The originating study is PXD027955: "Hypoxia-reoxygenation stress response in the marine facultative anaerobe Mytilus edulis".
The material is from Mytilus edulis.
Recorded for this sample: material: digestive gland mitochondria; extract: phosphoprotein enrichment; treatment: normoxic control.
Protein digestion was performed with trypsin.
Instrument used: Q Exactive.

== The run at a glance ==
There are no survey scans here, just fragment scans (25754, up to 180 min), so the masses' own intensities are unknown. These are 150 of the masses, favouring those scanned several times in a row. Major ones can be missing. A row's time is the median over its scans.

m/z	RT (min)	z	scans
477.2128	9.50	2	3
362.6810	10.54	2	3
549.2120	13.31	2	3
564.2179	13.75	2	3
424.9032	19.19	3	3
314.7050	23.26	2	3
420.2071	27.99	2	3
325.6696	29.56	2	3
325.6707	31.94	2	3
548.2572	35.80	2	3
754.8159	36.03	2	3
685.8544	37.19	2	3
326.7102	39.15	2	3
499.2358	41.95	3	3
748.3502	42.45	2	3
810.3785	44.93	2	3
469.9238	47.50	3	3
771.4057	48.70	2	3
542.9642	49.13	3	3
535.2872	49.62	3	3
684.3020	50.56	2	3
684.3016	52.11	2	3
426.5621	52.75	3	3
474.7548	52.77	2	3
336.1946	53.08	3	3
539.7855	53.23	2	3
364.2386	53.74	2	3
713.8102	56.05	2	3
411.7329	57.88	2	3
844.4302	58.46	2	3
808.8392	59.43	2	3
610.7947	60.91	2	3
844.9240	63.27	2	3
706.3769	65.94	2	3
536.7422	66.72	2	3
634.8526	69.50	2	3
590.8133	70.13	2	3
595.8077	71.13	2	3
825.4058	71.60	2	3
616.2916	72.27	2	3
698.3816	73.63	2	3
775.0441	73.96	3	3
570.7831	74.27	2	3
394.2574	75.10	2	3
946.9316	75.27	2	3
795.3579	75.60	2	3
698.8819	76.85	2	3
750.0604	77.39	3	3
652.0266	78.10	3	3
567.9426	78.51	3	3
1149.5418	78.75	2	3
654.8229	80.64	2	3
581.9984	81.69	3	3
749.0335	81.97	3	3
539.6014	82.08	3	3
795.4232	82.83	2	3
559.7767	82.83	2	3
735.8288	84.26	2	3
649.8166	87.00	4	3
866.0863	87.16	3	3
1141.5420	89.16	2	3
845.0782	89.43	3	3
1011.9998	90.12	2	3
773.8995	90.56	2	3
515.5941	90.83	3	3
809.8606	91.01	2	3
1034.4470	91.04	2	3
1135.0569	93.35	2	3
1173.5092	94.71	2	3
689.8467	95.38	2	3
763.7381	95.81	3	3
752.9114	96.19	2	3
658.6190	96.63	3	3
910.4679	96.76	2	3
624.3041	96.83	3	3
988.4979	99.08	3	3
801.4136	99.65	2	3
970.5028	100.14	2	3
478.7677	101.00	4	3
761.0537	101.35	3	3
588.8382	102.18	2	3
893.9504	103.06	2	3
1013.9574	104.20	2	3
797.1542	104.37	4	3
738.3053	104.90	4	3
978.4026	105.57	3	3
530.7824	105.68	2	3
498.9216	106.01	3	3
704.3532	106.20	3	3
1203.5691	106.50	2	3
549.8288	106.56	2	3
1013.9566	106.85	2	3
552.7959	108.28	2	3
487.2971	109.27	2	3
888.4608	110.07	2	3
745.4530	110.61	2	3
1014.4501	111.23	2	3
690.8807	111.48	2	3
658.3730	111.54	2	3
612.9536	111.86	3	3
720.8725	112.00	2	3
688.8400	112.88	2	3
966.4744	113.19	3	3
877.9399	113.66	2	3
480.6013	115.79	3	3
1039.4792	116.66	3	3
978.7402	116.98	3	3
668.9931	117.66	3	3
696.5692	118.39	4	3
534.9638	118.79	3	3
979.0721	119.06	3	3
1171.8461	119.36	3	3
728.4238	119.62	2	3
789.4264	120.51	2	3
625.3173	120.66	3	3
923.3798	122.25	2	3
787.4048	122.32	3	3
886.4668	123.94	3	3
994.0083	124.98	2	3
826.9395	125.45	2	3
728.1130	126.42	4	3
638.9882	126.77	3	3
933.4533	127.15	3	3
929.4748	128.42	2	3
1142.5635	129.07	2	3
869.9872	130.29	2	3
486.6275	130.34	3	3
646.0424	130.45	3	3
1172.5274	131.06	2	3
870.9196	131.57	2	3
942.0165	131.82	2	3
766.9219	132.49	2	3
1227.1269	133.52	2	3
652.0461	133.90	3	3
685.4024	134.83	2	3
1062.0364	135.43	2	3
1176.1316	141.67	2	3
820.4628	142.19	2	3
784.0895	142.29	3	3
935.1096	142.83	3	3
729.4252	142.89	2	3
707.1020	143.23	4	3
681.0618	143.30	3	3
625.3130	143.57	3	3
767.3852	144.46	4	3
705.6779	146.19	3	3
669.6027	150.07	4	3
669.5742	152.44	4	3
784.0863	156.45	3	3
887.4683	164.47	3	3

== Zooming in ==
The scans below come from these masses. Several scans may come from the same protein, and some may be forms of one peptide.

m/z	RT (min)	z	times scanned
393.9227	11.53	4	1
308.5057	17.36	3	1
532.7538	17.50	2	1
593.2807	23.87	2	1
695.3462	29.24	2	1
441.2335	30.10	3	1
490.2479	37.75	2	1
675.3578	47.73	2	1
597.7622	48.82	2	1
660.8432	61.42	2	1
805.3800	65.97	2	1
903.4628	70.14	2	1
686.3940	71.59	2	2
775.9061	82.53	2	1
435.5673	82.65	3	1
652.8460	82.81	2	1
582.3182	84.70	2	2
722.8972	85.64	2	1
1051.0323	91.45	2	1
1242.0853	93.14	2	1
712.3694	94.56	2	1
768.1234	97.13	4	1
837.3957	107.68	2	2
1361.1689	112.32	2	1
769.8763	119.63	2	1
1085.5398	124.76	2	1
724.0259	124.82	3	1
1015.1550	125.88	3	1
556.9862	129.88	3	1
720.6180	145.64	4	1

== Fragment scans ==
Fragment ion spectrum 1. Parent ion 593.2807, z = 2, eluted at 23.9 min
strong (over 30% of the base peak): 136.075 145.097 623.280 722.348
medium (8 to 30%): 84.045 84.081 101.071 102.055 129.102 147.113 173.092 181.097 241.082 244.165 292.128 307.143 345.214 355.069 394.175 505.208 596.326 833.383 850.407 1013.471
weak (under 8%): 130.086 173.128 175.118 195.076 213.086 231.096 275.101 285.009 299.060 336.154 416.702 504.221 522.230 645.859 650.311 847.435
Candidate: TAYQVTQSC(+57.02)K
Conf.: very strong
Annotated peaks:
84.05 → immonium Q-NH3
84.08 → immonium K-NH3
101.07 → immonium Q
129.10 → y1-H2O
130.09 → y1-NH3
136.08 → immonium Y
145.10 → a2
147.11 → y1
173.09 → b2
292.13 → int. YQ
307.14 → y2
336.15 → b3
394.18 → y3
416.70 → y7-H2O++
504.22 → y4-H2O
505.21 → y4-NH3
522.23 → y4
623.28 → y5
722.35 → y6
833.38 → y7-NH3
850.41 → y7
1013.47 → y8

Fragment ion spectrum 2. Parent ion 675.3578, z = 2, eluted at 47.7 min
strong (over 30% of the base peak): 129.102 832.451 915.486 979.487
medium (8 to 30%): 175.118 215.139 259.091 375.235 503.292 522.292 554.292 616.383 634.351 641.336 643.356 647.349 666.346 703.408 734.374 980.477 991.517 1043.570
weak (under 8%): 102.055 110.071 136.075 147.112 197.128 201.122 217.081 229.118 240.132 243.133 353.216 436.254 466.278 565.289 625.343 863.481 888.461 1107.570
Candidate: ELKM(+15.99)ESLQSIR
Conf.: very strong
Annotated peaks:
102.06 → a1
175.12 → y1
215.14 → a2
243.13 → b2
353.22 → b3-H2O
375.24 → y3
503.29 → y4
522.29 → y9-CH4SO++
554.29 → y9++
616.38 → y5
643.36 → p-CH4SO++
666.35 → p-H2O++
703.41 → y6
832.45 → y7
915.49 → y8-CH4SO
979.49 → y8
1107.57 → y9

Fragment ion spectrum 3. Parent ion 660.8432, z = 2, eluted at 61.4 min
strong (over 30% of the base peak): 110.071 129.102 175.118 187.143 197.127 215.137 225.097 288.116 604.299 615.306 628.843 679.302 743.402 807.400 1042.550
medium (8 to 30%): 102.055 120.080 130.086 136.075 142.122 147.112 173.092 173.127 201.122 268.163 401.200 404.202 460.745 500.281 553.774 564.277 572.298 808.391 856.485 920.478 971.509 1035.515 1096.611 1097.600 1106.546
Candidate: ITADLKDIM(+15.99)ER
Conf.: very strong
Annotated peaks:
102.06 → immonium E
175.12 → y1
187.14 → a2
197.13 → b2-H2O
215.14 → b2
268.16 → b3-H2O
288.12 → int. TAD
401.20 → b4
404.20 → y6++
460.75 → y7++
500.28 → y4-CH4SO
553.77 → y9++
564.28 → y4
572.30 → y10-CH4SO++
604.30 → y10++
615.31 → y5-CH4SO
628.84 → p-CH4SO++
679.30 → y5
743.40 → y6-CH4SO
807.40 → y6
856.49 → y7-CH4SO
920.48 → y7
971.51 → y8-CH4SO
1035.52 → y8
1042.55 → y9-CH4SO
1106.55 → y9

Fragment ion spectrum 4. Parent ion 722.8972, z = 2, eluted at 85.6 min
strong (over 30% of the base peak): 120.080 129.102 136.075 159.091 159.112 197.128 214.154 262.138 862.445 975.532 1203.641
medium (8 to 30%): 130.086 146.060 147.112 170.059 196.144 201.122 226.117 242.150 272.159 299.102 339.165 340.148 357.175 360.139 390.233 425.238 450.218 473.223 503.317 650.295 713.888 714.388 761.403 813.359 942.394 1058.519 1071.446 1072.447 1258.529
Candidate: QLDLLTEEIKDK
Conf.: very strong
Annotated peaks:
129.10 → y1-H2O
130.09 → y1-NH3
147.11 → y1
214.15 → a2
242.15 → b2
262.14 → y2
339.17 → b3-H2O
340.15 → b3-NH3
357.18 → b3
360.14 → int. TEE
390.23 → y3
473.22 → int. LTEE
503.32 → y4
713.89 → p-H2O++
714.39 → p-NH3++
761.40 → y6
862.45 → y7
975.53 → y8
1203.64 → y10

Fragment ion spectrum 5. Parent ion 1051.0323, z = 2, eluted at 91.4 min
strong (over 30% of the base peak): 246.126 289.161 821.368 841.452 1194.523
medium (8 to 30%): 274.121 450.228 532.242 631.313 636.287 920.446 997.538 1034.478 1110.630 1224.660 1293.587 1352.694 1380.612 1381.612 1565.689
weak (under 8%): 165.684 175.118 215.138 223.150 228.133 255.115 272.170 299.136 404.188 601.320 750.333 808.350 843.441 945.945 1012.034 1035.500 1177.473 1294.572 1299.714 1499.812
Candidate: C(+57.02)IITNM(+15.99)QNLGVPIVQDGGR
Conf.: very strong
Annotated peaks:
175.12 → y1
215.14 → int. IT
228.13 → int. NL
246.13 → a2
274.12 → b2
289.16 → y3
404.19 → y4
532.24 → y5
631.31 → y6
841.45 → y8
997.54 → y10
1110.63 → y11
1224.66 → y12

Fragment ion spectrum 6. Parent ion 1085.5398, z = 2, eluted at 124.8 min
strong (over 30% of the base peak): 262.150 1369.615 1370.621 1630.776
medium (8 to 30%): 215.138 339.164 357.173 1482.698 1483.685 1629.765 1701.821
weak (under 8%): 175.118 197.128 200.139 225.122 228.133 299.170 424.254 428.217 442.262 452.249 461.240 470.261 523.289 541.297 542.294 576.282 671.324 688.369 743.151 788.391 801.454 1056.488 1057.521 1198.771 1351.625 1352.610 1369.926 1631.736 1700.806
Candidate: EINIAFLPSESQTYSLDSR
Conf.: strong
Annotated peaks:
175.12 → y1
200.14 → int. IN-CO
215.14 → a2
225.12 → b2-H2O
228.13 → int. IN
262.15 → y2
299.17 → int. NIA
339.16 → b3-H2O
357.17 → b3
442.26 → a4
452.25 → b4-H2O
470.26 → b4
523.29 → b5-H2O
541.30 → b5
688.37 → b6
801.45 → b7
1056.49 → y9
1369.62 → y12
1370.62 → y12 13C
1482.70 → y13
1629.77 → y14
1700.81 → y15

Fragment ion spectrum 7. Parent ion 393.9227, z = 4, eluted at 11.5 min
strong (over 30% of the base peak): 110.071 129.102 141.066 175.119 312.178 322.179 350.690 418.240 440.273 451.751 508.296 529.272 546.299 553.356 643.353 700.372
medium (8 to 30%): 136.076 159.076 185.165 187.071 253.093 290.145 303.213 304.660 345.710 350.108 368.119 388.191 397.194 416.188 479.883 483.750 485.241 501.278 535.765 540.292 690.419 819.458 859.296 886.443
Candidate: ADDHTM(+15.99)GEGPQKDR
Conf.: very strong
Annotated peaks:
110.07 → immonium H
159.08 → a2
175.12 → y1
187.07 → b2
253.09 → int. DH
290.15 → y2
322.18 → y5++
350.69 → y6++
368.12 → int. DDH
418.24 → y3
529.27 → y4-NH3
546.30 → y4
643.35 → y5
700.37 → y6
886.44 → y8

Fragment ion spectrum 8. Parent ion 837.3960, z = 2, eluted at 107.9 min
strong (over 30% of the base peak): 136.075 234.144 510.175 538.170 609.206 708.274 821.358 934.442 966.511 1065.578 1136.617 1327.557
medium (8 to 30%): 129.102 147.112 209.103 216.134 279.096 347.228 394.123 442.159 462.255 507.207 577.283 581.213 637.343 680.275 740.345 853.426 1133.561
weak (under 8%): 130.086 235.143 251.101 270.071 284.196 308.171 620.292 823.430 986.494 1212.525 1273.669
Candidate: YDYVFYTGNTFVGK
Conf.: strong
Annotated peaks:
129.10 → y1-H2O
130.09 → y1-NH3
136.08 → immonium Y
147.11 → y1
251.10 → a2
279.10 → b2
442.16 → b3
823.43 → y8
986.49 → y9
1133.56 → y10

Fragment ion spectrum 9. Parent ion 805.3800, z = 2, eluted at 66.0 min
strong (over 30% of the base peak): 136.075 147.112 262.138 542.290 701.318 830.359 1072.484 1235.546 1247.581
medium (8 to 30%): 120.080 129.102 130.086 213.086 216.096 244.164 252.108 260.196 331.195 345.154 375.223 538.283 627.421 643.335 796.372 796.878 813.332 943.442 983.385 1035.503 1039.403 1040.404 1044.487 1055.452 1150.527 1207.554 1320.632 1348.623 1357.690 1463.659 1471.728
Candidate: RQETADELEYLDK
Conf.: strong
Annotated peaks:
129.10 → y1-H2O
130.09 → y1-NH3
136.08 → immonium Y
147.11 → y1
262.14 → y2
375.22 → y3
538.28 → y4
701.32 → b6
796.37 → p-H2O++
796.88 → p-NH3++
813.33 → b7-NH3
830.36 → b7
943.44 → b8
1044.49 → a9
1055.45 → b9-NH3
1072.48 → b9
1207.55 → a10
1235.55 → b10
1320.63 → a11
1348.62 → b11
1463.66 → b12

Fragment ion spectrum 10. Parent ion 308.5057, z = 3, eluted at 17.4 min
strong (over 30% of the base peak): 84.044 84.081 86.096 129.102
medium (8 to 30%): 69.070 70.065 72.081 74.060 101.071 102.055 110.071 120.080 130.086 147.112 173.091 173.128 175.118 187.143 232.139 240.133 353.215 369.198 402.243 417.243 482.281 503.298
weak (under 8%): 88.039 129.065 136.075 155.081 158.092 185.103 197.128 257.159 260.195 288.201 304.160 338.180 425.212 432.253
Candidate: AEQLIHGR
Conf.: strong
Annotated peaks:
84.04 → immonium E-H2O
86.10 → immonium L/I
101.07 → immonium Q
102.06 → immonium E
110.07 → immonium H
158.09 → y1-NH3
173.09 → a2
175.12 → y1
185.10 → y3++
232.14 → y2
369.20 → y3
482.28 → y4

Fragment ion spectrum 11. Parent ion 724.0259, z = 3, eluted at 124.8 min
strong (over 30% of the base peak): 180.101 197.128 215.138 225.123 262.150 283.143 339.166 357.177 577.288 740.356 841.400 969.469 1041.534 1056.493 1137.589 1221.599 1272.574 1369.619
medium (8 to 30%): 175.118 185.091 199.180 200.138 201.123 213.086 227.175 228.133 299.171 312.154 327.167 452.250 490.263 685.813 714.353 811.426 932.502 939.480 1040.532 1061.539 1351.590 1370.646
The same neutral mass as scan 6, in a different charge state and at about the same time. Recurring here: scan 6's b3, y1, y2, y9 and y12.
Candidate: EINIAFLPSESQTYSLDSR
Conf.: very strong
Annotated peaks:
175.12 → y1
185.09 → int. PS
200.14 → int. IN-CO
201.12 → int. SL
215.14 → a2
225.12 → b2-H2O
228.13 → int. IN
262.15 → y2
299.17 → int. NIA
339.17 → b3-H2O
357.18 → b3
452.25 → b4-H2O
490.26 → y4
577.29 → y5
740.36 → y6
841.40 → y7
969.47 → y8
1056.49 → y9
1272.57 → y11
1351.59 → y12-H2O
1369.62 → y12

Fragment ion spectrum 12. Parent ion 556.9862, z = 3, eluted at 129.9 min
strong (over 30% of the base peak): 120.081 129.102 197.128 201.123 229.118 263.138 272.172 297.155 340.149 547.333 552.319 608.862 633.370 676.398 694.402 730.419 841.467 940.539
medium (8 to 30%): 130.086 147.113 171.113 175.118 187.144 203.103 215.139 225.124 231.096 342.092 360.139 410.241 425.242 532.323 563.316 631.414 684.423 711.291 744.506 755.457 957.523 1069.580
Candidate: (-17.03)-QLDLLTEEIKDKIK
Conf.: very strong
Annotated peaks:
129.10 → y1-H2O
130.09 → y1-NH3
147.11 → y1
197.13 → a2
225.12 → b2
340.15 → b3
552.32 → y9++
608.86 → y10++
631.41 → y5

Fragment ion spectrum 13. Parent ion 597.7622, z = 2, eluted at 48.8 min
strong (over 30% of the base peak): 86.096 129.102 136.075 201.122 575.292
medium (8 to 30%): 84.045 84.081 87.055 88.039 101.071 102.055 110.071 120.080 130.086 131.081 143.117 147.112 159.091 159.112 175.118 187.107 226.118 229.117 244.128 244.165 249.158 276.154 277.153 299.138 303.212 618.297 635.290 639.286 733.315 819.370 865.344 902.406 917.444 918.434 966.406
Candidate: DIM(+15.99)EDAVEEK
Conf.: very strong
Annotated peaks:
84.05 → immonium E-H2O
84.08 → immonium K-NH3
86.10 → immonium L/I
88.04 → a1
102.06 → immonium E
129.10 → y1-H2O
130.09 → y1-NH3
147.11 → y1
201.12 → a2
229.12 → b2
276.15 → y2
819.37 → y7
902.41 → y8-CH4SO
966.41 → y8

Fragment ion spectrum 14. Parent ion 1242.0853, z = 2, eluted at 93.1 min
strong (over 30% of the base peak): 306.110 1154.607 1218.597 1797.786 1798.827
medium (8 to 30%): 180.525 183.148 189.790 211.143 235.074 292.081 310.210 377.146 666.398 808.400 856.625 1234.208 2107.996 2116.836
Candidate: no peptide assigned

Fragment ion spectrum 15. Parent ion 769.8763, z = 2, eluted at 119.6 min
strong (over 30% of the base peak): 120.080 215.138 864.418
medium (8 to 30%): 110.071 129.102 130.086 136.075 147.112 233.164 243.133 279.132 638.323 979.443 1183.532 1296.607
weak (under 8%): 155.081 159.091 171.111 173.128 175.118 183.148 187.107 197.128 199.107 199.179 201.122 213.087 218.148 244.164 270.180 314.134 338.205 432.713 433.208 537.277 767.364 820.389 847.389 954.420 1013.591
Candidate: EILGFDPETTFNR
Conf.: very strong
Annotated peaks:
120.08 → immonium F
171.11 → int. LG
175.12 → y1
213.09 → int. DP
215.14 → a2
243.13 → b2
338.21 → b3-H2O
432.71 → y7++
433.21 → int. LGFD
537.28 → y4
638.32 → y5
767.36 → y6
847.39 → y7-NH3
864.42 → y7
979.44 → y8
1183.53 → y10
1296.61 → y11

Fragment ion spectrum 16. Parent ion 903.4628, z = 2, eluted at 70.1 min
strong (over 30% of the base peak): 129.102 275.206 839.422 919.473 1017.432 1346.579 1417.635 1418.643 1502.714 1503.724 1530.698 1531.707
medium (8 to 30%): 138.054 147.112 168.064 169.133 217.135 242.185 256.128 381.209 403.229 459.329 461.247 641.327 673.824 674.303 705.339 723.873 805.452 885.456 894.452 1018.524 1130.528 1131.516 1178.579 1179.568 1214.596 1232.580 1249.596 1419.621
Candidate: LMDENREEITDALKK via the M+1 peak
Conf.: strong
Annotated peaks:
129.10 → y1-H2O
147.11 → y1
217.14 → a2
275.21 → y2
459.33 → y4
894.45 → p-NH3++
1017.43 → b8
1130.53 → b9
1346.58 → b11
1417.64 → b12
1418.64 → b12 13C
1502.71 → a13
1503.72 → a13 13C
1530.70 → b13
1531.71 → b13 13C

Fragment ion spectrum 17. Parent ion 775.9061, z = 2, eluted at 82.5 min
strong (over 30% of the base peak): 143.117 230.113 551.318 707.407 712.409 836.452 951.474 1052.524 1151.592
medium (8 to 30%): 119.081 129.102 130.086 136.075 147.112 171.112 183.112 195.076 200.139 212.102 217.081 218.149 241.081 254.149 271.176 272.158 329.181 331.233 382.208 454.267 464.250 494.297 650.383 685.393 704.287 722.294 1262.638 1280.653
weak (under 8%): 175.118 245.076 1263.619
Candidate: GLTQVTDEGVGYIAK
Conf.: very strong
Annotated peaks:
129.10 → y1-H2O
130.09 → y1-NH3
136.08 → immonium Y
143.12 → a2
147.11 → y1
171.11 → b2
200.14 → y2-H2O
212.10 → int. TQ-H2O
217.08 → int. TD
218.15 → y2
230.11 → int. TQ
245.08 → int. DE
254.15 → b3-H2O
272.16 → b3
329.18 → int. TQV
331.23 → y3
382.21 → b4-H2O
494.30 → y4
551.32 → y5
650.38 → y6
707.41 → y7
836.45 → y8
951.47 → y9
1052.52 → y10
1151.59 → y11

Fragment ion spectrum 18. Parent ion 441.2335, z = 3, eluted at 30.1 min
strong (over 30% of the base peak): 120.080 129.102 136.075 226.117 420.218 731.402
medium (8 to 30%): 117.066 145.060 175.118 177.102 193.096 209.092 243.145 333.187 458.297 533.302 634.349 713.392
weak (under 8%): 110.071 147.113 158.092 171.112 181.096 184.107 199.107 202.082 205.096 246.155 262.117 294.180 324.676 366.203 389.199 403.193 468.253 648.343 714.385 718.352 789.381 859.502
Candidate: SGGFNKPTISSAR
Conf.: very strong
Annotated peaks:
117.07 → a2
120.08 → immonium F
145.06 → b2
158.09 → y1-NH3
171.11 → int. PT-CO
175.12 → y1
177.10 → int. GF-CO
181.10 → int. PT-H2O
199.11 → int. PT
202.08 → b3
205.10 → int. GF
243.15 → int. NK
246.16 → y2
262.12 → int. FN
333.19 → y3
366.20 → y7++
389.20 → int. TISS
403.19 → y4-NH3
420.22 → y4
533.30 → y5
634.35 → y6
713.39 → y7-H2O
731.40 → y7
789.38 → b8
859.50 → y8

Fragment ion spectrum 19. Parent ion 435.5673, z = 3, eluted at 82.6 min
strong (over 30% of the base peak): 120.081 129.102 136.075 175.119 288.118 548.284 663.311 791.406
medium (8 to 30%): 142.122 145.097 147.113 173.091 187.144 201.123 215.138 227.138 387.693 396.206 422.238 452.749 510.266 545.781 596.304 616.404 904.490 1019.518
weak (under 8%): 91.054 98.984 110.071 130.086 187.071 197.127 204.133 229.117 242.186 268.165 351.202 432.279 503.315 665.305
Relative to scan 3, the neutral mass is about 15.99 Da lighter. Recurring here: that scan's b2 and y1. Shifted by that mass, divided by the ion's charge: scan 3's y4 to 548.28, y5 to 663.31, y6 to 791.41, y6++ to 396.21, y7 to 904.49.
Candidate: ITADLKDIMER
Conf.: very strong
Annotated peaks:
145.10 → int. TA-CO
173.09 → int. TA
175.12 → y1
187.07 → int. AD
187.14 → a2
197.13 → b2-H2O
201.12 → int. DL-CO
215.14 → b2
229.12 → int. DL
242.19 → int. LK
268.17 → b3-H2O
288.12 → int. TAD
387.69 → y6-NH3++
396.21 → y6++
452.75 → y7++
510.27 → y8++
545.78 → y9++
548.28 → y4
596.30 → y10++
663.31 → y5
791.41 → y6
904.49 → y7
1019.52 → y8

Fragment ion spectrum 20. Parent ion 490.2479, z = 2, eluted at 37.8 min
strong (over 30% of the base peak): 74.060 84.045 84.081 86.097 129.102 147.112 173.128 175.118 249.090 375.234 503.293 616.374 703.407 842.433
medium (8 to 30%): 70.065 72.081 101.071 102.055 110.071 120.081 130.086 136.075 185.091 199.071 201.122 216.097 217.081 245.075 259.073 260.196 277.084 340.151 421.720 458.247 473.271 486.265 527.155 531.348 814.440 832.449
Relative to scan 2, this peptide measures about 370.22 Da lighter. Recurring here: scan 2's y1, y3, y4, y5, y6 and y7.
Candidate: M(+15.99)ESLQSIR
Conf.: very strong
Annotated peaks:
84.05 → immonium E-H2O
86.10 → immonium L/I
101.07 → immonium Q
102.06 → immonium E
173.13 → int. SL-CO
175.12 → y1
199.07 → int. ES-H2O
201.12 → int. SL
216.10 → int. QS
217.08 → int. ES
249.09 → a2
259.07 → b2-H2O
277.08 → b2
375.23 → y3
458.25 → p-CH4SO++
486.27 → y4-NH3
503.29 → y4
616.37 → y5
703.41 → y6
814.44 → y7-H2O
832.45 → y7

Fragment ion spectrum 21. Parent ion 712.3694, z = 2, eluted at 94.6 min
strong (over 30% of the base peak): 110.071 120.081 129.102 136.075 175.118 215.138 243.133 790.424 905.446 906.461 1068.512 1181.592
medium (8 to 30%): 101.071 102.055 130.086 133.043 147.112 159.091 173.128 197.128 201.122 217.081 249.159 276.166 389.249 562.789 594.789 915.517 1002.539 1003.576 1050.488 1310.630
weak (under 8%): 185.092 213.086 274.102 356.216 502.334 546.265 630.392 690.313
Candidate: IELYDC(+57.02)QLITR
Conf.: very strong
Annotated peaks:
101.07 → immonium Q
102.06 → immonium E
133.04 → immonium C(cam)
136.08 → immonium Y
175.12 → y1
215.14 → a2
243.13 → b2
276.17 → y2
356.22 → b3
389.25 → y3
502.33 → y4
630.39 → y5
790.42 → y6
905.45 → y7
1068.51 → y8
1181.59 → y9
1310.63 → y10

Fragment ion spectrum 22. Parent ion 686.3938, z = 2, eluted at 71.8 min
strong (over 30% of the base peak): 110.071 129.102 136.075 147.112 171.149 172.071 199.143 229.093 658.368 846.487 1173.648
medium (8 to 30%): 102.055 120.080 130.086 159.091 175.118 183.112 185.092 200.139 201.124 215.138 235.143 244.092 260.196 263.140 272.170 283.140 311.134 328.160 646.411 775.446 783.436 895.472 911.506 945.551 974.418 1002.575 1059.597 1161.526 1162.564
Candidate: VVNGGVAETTALLK
Conf.: very strong
Annotated peaks:
102.06 → immonium E
129.10 → y1-H2O
130.09 → y1-NH3
147.11 → y1
171.15 → a2
172.07 → int. NG
199.14 → b2
229.09 → int. NGG
260.20 → y2
328.16 → int. VNGG
646.41 → y6
775.45 → y7
846.49 → y8
945.55 → y9
1002.58 → y10
1059.60 → y11
1173.65 → y12

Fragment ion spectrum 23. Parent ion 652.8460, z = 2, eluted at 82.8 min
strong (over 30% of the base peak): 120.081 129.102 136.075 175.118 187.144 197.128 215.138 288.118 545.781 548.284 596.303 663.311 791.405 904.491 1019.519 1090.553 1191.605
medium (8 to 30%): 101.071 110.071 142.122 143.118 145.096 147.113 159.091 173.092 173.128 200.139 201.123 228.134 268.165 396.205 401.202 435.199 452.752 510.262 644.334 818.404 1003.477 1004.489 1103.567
Same neutral mass as scan 19, at another charge and at about the same time. Recurring here: scan 19's y6, y6++, y7, y7++, y8, y8++, y9++ and y10++.
Candidate: ITADLKDIMER
Conf.: very strong
Annotated peaks:
145.10 → int. TA-CO
173.09 → int. TA
175.12 → y1
187.14 → a2
197.13 → b2-H2O
215.14 → b2
268.17 → b3-H2O
288.12 → int. TAD
396.21 → y6++
401.20 → b4
435.20 → y3
452.75 → y7++
510.26 → y8++
545.78 → y9++
548.28 → y4
596.30 → y10++
644.33 → p-NH3++
663.31 → y5
791.41 → y6
904.49 → y7
1019.52 → y8
1090.55 → y9
1191.61 → y10

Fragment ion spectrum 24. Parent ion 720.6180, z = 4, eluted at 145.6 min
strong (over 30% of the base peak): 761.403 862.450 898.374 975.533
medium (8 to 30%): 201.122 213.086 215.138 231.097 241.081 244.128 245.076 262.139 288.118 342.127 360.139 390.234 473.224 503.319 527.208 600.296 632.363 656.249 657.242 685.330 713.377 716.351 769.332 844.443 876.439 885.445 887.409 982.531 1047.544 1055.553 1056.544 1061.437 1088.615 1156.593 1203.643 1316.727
Against scan 4, this peptide measures about 1434.66 Da heavier. Recurring here: scan 4's y2, y3, y4, y6, y7, y8 and y10.
Candidate: QETADELEYLDKQLDLLTEEIKDK
Conf.: very strong
Annotated peaks:
213.09 → int. ET-H2O
215.14 → int. LT
231.10 → int. ET
241.08 → b2-NH3
244.13 → y2-H2O
245.08 → int. DE
262.14 → y2
288.12 → int. TAD
342.13 → b3-NH3
360.14 → int. TEE
390.23 → y3
473.22 → int. LTEE
503.32 → y4
527.21 → b5-H2O
632.36 → y5
656.25 → b6-H2O
716.35 → p-NH3++++
761.40 → y6
769.33 → b7-H2O
862.45 → y7
887.41 → b15-H2O++
898.37 → b8-H2O
975.53 → y8
982.53 → y16++
1061.44 → b9-H2O
1088.62 → y9
1203.64 → y10
1316.73 → y11

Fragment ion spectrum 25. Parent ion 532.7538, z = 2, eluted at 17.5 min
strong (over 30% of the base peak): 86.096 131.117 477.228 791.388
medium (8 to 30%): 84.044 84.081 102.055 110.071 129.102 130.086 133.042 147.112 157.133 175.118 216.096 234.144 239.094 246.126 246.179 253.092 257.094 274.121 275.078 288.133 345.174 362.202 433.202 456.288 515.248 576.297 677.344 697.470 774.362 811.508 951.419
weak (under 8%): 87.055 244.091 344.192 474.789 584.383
Candidate: LC(+57.02)NTVDQSK
Conf.: very strong
Annotated peaks:
84.04 → immonium Q-NH3
84.08 → immonium K-NH3
86.10 → immonium L/I
87.06 → immonium N
129.10 → y1-H2O
130.09 → y1-NH3
133.04 → immonium C(cam)
147.11 → y1
216.10 → int. NT
234.14 → y2
244.09 → int. DQ
246.13 → a2
274.12 → b2
275.08 → int. C(+57.02)N
344.19 → y3-H2O
345.17 → y3-NH3
362.20 → y3
477.23 → y4
576.30 → y5
677.34 → y6
774.36 → y7-NH3
791.39 → y7
951.42 → y8

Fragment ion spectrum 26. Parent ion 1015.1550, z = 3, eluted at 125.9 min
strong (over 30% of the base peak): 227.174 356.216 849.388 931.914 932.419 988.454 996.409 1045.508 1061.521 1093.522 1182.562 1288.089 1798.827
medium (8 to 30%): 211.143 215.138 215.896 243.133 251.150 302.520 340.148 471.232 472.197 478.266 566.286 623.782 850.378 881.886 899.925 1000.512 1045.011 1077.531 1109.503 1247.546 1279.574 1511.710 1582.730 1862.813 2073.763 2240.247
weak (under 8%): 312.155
Candidate: ILELDNC(+57.02)PLITDASLEHLM(+15.99)GC(+57.02)QSLER
Conf.: strong
Annotated peaks:
211.14 → int. PL
215.14 → int. IT
227.17 → b2
243.13 → int. LE
251.15 → int. HL
356.22 → b3
472.20 → int. ELDN
623.78 → y10++
849.39 → y7
931.91 → y16++
932.42 → y8-CH4SO
988.45 → y17++
996.41 → y8
1045.01 → y18++
1045.51 → y9-CH4SO
1061.52 → y19-CH4SO++
1093.52 → y19++
1109.50 → y9
1182.56 → y10-CH4SO
1279.57 → y22-NH3++
1288.09 → y22++
1511.71 → y13-CH4SO
1798.83 → y16-CH4SO
1862.81 → y16

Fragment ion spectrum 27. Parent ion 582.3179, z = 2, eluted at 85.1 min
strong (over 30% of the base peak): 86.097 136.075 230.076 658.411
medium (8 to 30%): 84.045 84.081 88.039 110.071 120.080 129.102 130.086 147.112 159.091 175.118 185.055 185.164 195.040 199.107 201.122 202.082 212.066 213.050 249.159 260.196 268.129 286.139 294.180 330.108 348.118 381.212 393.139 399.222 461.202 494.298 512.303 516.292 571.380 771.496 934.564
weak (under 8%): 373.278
Candidate: DNYISPTILK
Conf.: very strong
Annotated peaks:
84.08 → immonium K-NH3
86.10 → immonium L/I
88.04 → a1
129.10 → y1-H2O
130.09 → y1-NH3
136.08 → immonium Y
147.11 → y1
199.11 → int. PT
201.12 → int. IS
202.08 → a2
212.07 → b2-H2O
213.05 → b2-NH3
230.08 → b2
260.20 → y2
268.13 → int. SPT-H2O
286.14 → int. SPT
373.28 → y3
393.14 → b3
399.22 → int. ISPT
516.29 → y9-NH3++
571.38 → y5
658.41 → y6
771.50 → y7
934.56 → y8

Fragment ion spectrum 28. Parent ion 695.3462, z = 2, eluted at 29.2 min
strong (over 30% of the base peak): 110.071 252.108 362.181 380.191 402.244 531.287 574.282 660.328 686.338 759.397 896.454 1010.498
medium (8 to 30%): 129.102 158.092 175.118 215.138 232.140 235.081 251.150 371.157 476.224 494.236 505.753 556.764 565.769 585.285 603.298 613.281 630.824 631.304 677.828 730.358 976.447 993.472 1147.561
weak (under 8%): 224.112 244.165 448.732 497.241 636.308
Candidate: ELHNHVEEGLGR
Conf.: very strong
Annotated peaks:
110.07 → immonium H
158.09 → y1-NH3
175.12 → y1
215.14 → a2
224.11 → int. HN-CO
232.14 → y2
251.15 → int. LH
252.11 → int. HN
362.18 → b3-H2O
380.19 → b3
402.24 → y4
448.73 → y8++
476.22 → b4-H2O
494.24 → b4
497.24 → y9-NH3++
505.75 → y9++
531.29 → y5
565.77 → y10-NH3++
574.28 → y10++
613.28 → b5-H2O
630.82 → y11++
660.33 → y6
686.34 → p-H2O++
730.36 → b6
759.40 → y7
896.45 → y8
993.47 → y9-NH3
1010.50 → y9
1147.56 → y10

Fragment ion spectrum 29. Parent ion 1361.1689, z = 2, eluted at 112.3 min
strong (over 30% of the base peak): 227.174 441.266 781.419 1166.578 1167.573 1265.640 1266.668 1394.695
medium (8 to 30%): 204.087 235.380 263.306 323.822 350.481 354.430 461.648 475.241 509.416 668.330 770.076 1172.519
Candidate: LIVDLTSSNC(+57.02)SHQVQQELSSTFAR via the M+1 peak
Conf.: moderate
Not ruled out: LIVDLTSSNC(+57.02)SHQ(+0.98)VQQELSSTFAR [very weak]
Annotated peaks under the best match:
227.17 → b2
441.27 → b4
668.33 → y6
781.42 → y7
1166.58 → y10
1167.57 → y10 13C
1265.64 → y11

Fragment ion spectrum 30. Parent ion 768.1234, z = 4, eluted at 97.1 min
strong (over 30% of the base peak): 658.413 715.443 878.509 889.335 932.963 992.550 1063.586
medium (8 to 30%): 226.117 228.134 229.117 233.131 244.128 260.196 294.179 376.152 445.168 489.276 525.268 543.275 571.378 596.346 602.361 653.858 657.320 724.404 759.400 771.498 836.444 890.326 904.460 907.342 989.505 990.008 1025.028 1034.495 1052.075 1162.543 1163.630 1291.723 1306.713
Candidate: M(+15.99)IDSNQDSIAIGGDTNEKDNYISPTILK via the M+1 peak
Conf.: strong
Annotated peaks:
228.13 → int. IGG
233.13 → a2
260.20 → y2
376.15 → b3
445.17 → b4-H2O
571.38 → y5
658.41 → y6
759.40 → y13-NH3++
771.50 → y7
889.34 → b8-H2O
890.33 → b8-NH3
904.46 → y16++
907.34 → b8
932.96 → y17++
989.51 → y18++
990.01 → y18++ 13C
1025.03 → y19++
1163.63 → y10
1291.72 → y11

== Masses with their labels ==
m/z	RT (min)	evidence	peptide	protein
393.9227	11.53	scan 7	ADDHTM(+15.99)GEGPQKDR	STXBP1 (A0A8S3UIT7)
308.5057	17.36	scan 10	AEQLIHGR	GDP-fucose protein O-fucosyltransferase 2 (A0A8S3SHF9)
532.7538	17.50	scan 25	LC(+57.02)NTVDQSK	MFN2 (A0A8S3RX23)
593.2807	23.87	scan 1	TAYQVTQSC(+57.02)K	STXBP1 (A0A8S3UIT7)
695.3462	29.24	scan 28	ELHNHVEEGLGR	MFN2 (A0A8S3RX23)
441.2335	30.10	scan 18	SGGFNKPTISSAR	STXBP1 (A0A8S3UIT7)
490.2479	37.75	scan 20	M(+15.99)ESLQSIR	Aldehyde dehydrogenase (A0A8S3PSQ1)
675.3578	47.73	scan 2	ELKM(+15.99)ESLQSIR	Aldehyde dehydrogenase (A0A8S3PSQ1)
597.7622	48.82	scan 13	DIM(+15.99)EDAVEEK	STXBP1 (A0A8S3UIT7)
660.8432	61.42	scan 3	ITADLKDIM(+15.99)ER	MFN2 (A0A8S3RX23)
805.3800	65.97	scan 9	RQETADELEYLDK	MFN2 (A0A8S3RX23)
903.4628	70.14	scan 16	LMDENREEITDALKK via the M+1 peak	Aldehyde dehydrogenase (A0A8S3PSQ1)
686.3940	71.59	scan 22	VVNGGVAETTALLK	Aldehyde dehydrogenase (A0A8S3PSQ1)
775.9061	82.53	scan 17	GLTQVTDEGVGYIAK	FBXL2_20 (A0A8S3R368)
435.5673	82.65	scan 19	ITADLKDIMER	MFN2 (A0A8S3RX23)
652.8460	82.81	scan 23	ITADLKDIMER	MFN2 (A0A8S3RX23)
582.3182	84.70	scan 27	DNYISPTILK	Aldehyde dehydrogenase (A0A8S3PSQ1)
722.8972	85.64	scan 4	QLDLLTEEIKDK	MFN2 (A0A8S3RX23)
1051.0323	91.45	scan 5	C(+57.02)IITNM(+15.99)QNLGVPIVQDGGR	STXBP1 (A0A8S3UIT7)
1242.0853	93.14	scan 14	unassigned	-
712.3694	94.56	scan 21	IELYDC(+57.02)QLITR	FBXL2_20 (A0A8S3R368)
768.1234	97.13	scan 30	M(+15.99)IDSNQDSIAIGGDTNEKDNYISPTILK via the M+1 peak	Aldehyde dehydrogenase (A0A8S3PSQ1)
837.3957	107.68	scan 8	YDYVFYTGNTFVGK	Aldehyde dehydrogenase (A0A8S3PSQ1)
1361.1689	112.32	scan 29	LIVDLTSSNC(+57.02)SHQVQQELSSTFAR via the M+1 peak (uncertain)	MFN2 (A0A8S3RX23)
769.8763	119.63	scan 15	EILGFDPETTFNR	GDP-fucose protein O-fucosyltransferase 2 (A0A8S3SHF9)
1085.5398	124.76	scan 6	EINIAFLPSESQTYSLDSR	STXBP1 (A0A8S3UIT7)
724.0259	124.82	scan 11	EINIAFLPSESQTYSLDSR	STXBP1 (A0A8S3UIT7)
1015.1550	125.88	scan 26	ILELDNC(+57.02)PLITDASLEHLM(+15.99)GC(+57.02)QSLER	FBXL2_20 (A0A8S3R368)
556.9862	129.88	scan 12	(-17.03)-QLDLLTEEIKDKIK	MFN2 (A0A8S3RX23)
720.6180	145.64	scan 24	QETADELEYLDKQLDLLTEEIKDK	MFN2 (A0A8S3RX23)

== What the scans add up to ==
- Scans 1, 5, 6, 7, 11, 13 and 18: 6 peptides of STXBP1 (MEDL_53419, A0A8S3UIT7). These scans cover residues 129-147, 211-224, 441-459, 490-499, 515-527 and 561-570 of its 596 residues.
- Scans 2, 8, 16, 20, 22, 27 and 30: 7 peptides of Aldehyde dehydrogenase (MEDL_233, A0A8S3PSQ1). These scans cover residues 36-50, 204-217, 220-233, 329-356 and 466-476 of its 532 residues.
- Scans 3, 4, 9, 12, 19, 23, 24, 25, 28 and 29: 8 peptides of MFN2 (MEDL_27245, A0A8S3RX23). These scans cover residues 369-379, 395-421, 466-477 and 614-646 of its 756 residues.
- Scans 10 and 15: 2 peptides of GDP-fucose protein O-fucosyltransferase 2 (MEDL_34464, A0A8S3SHF9). These scans cover residues 221-228 and 380-392 of its 411 residues.
- Scans 17, 21 and 26: 3 peptides of FBXL2_20 (MEDL_15824, A0A8S3R368). These scans cover residues 186-200 and 341-377 of its 419 residues.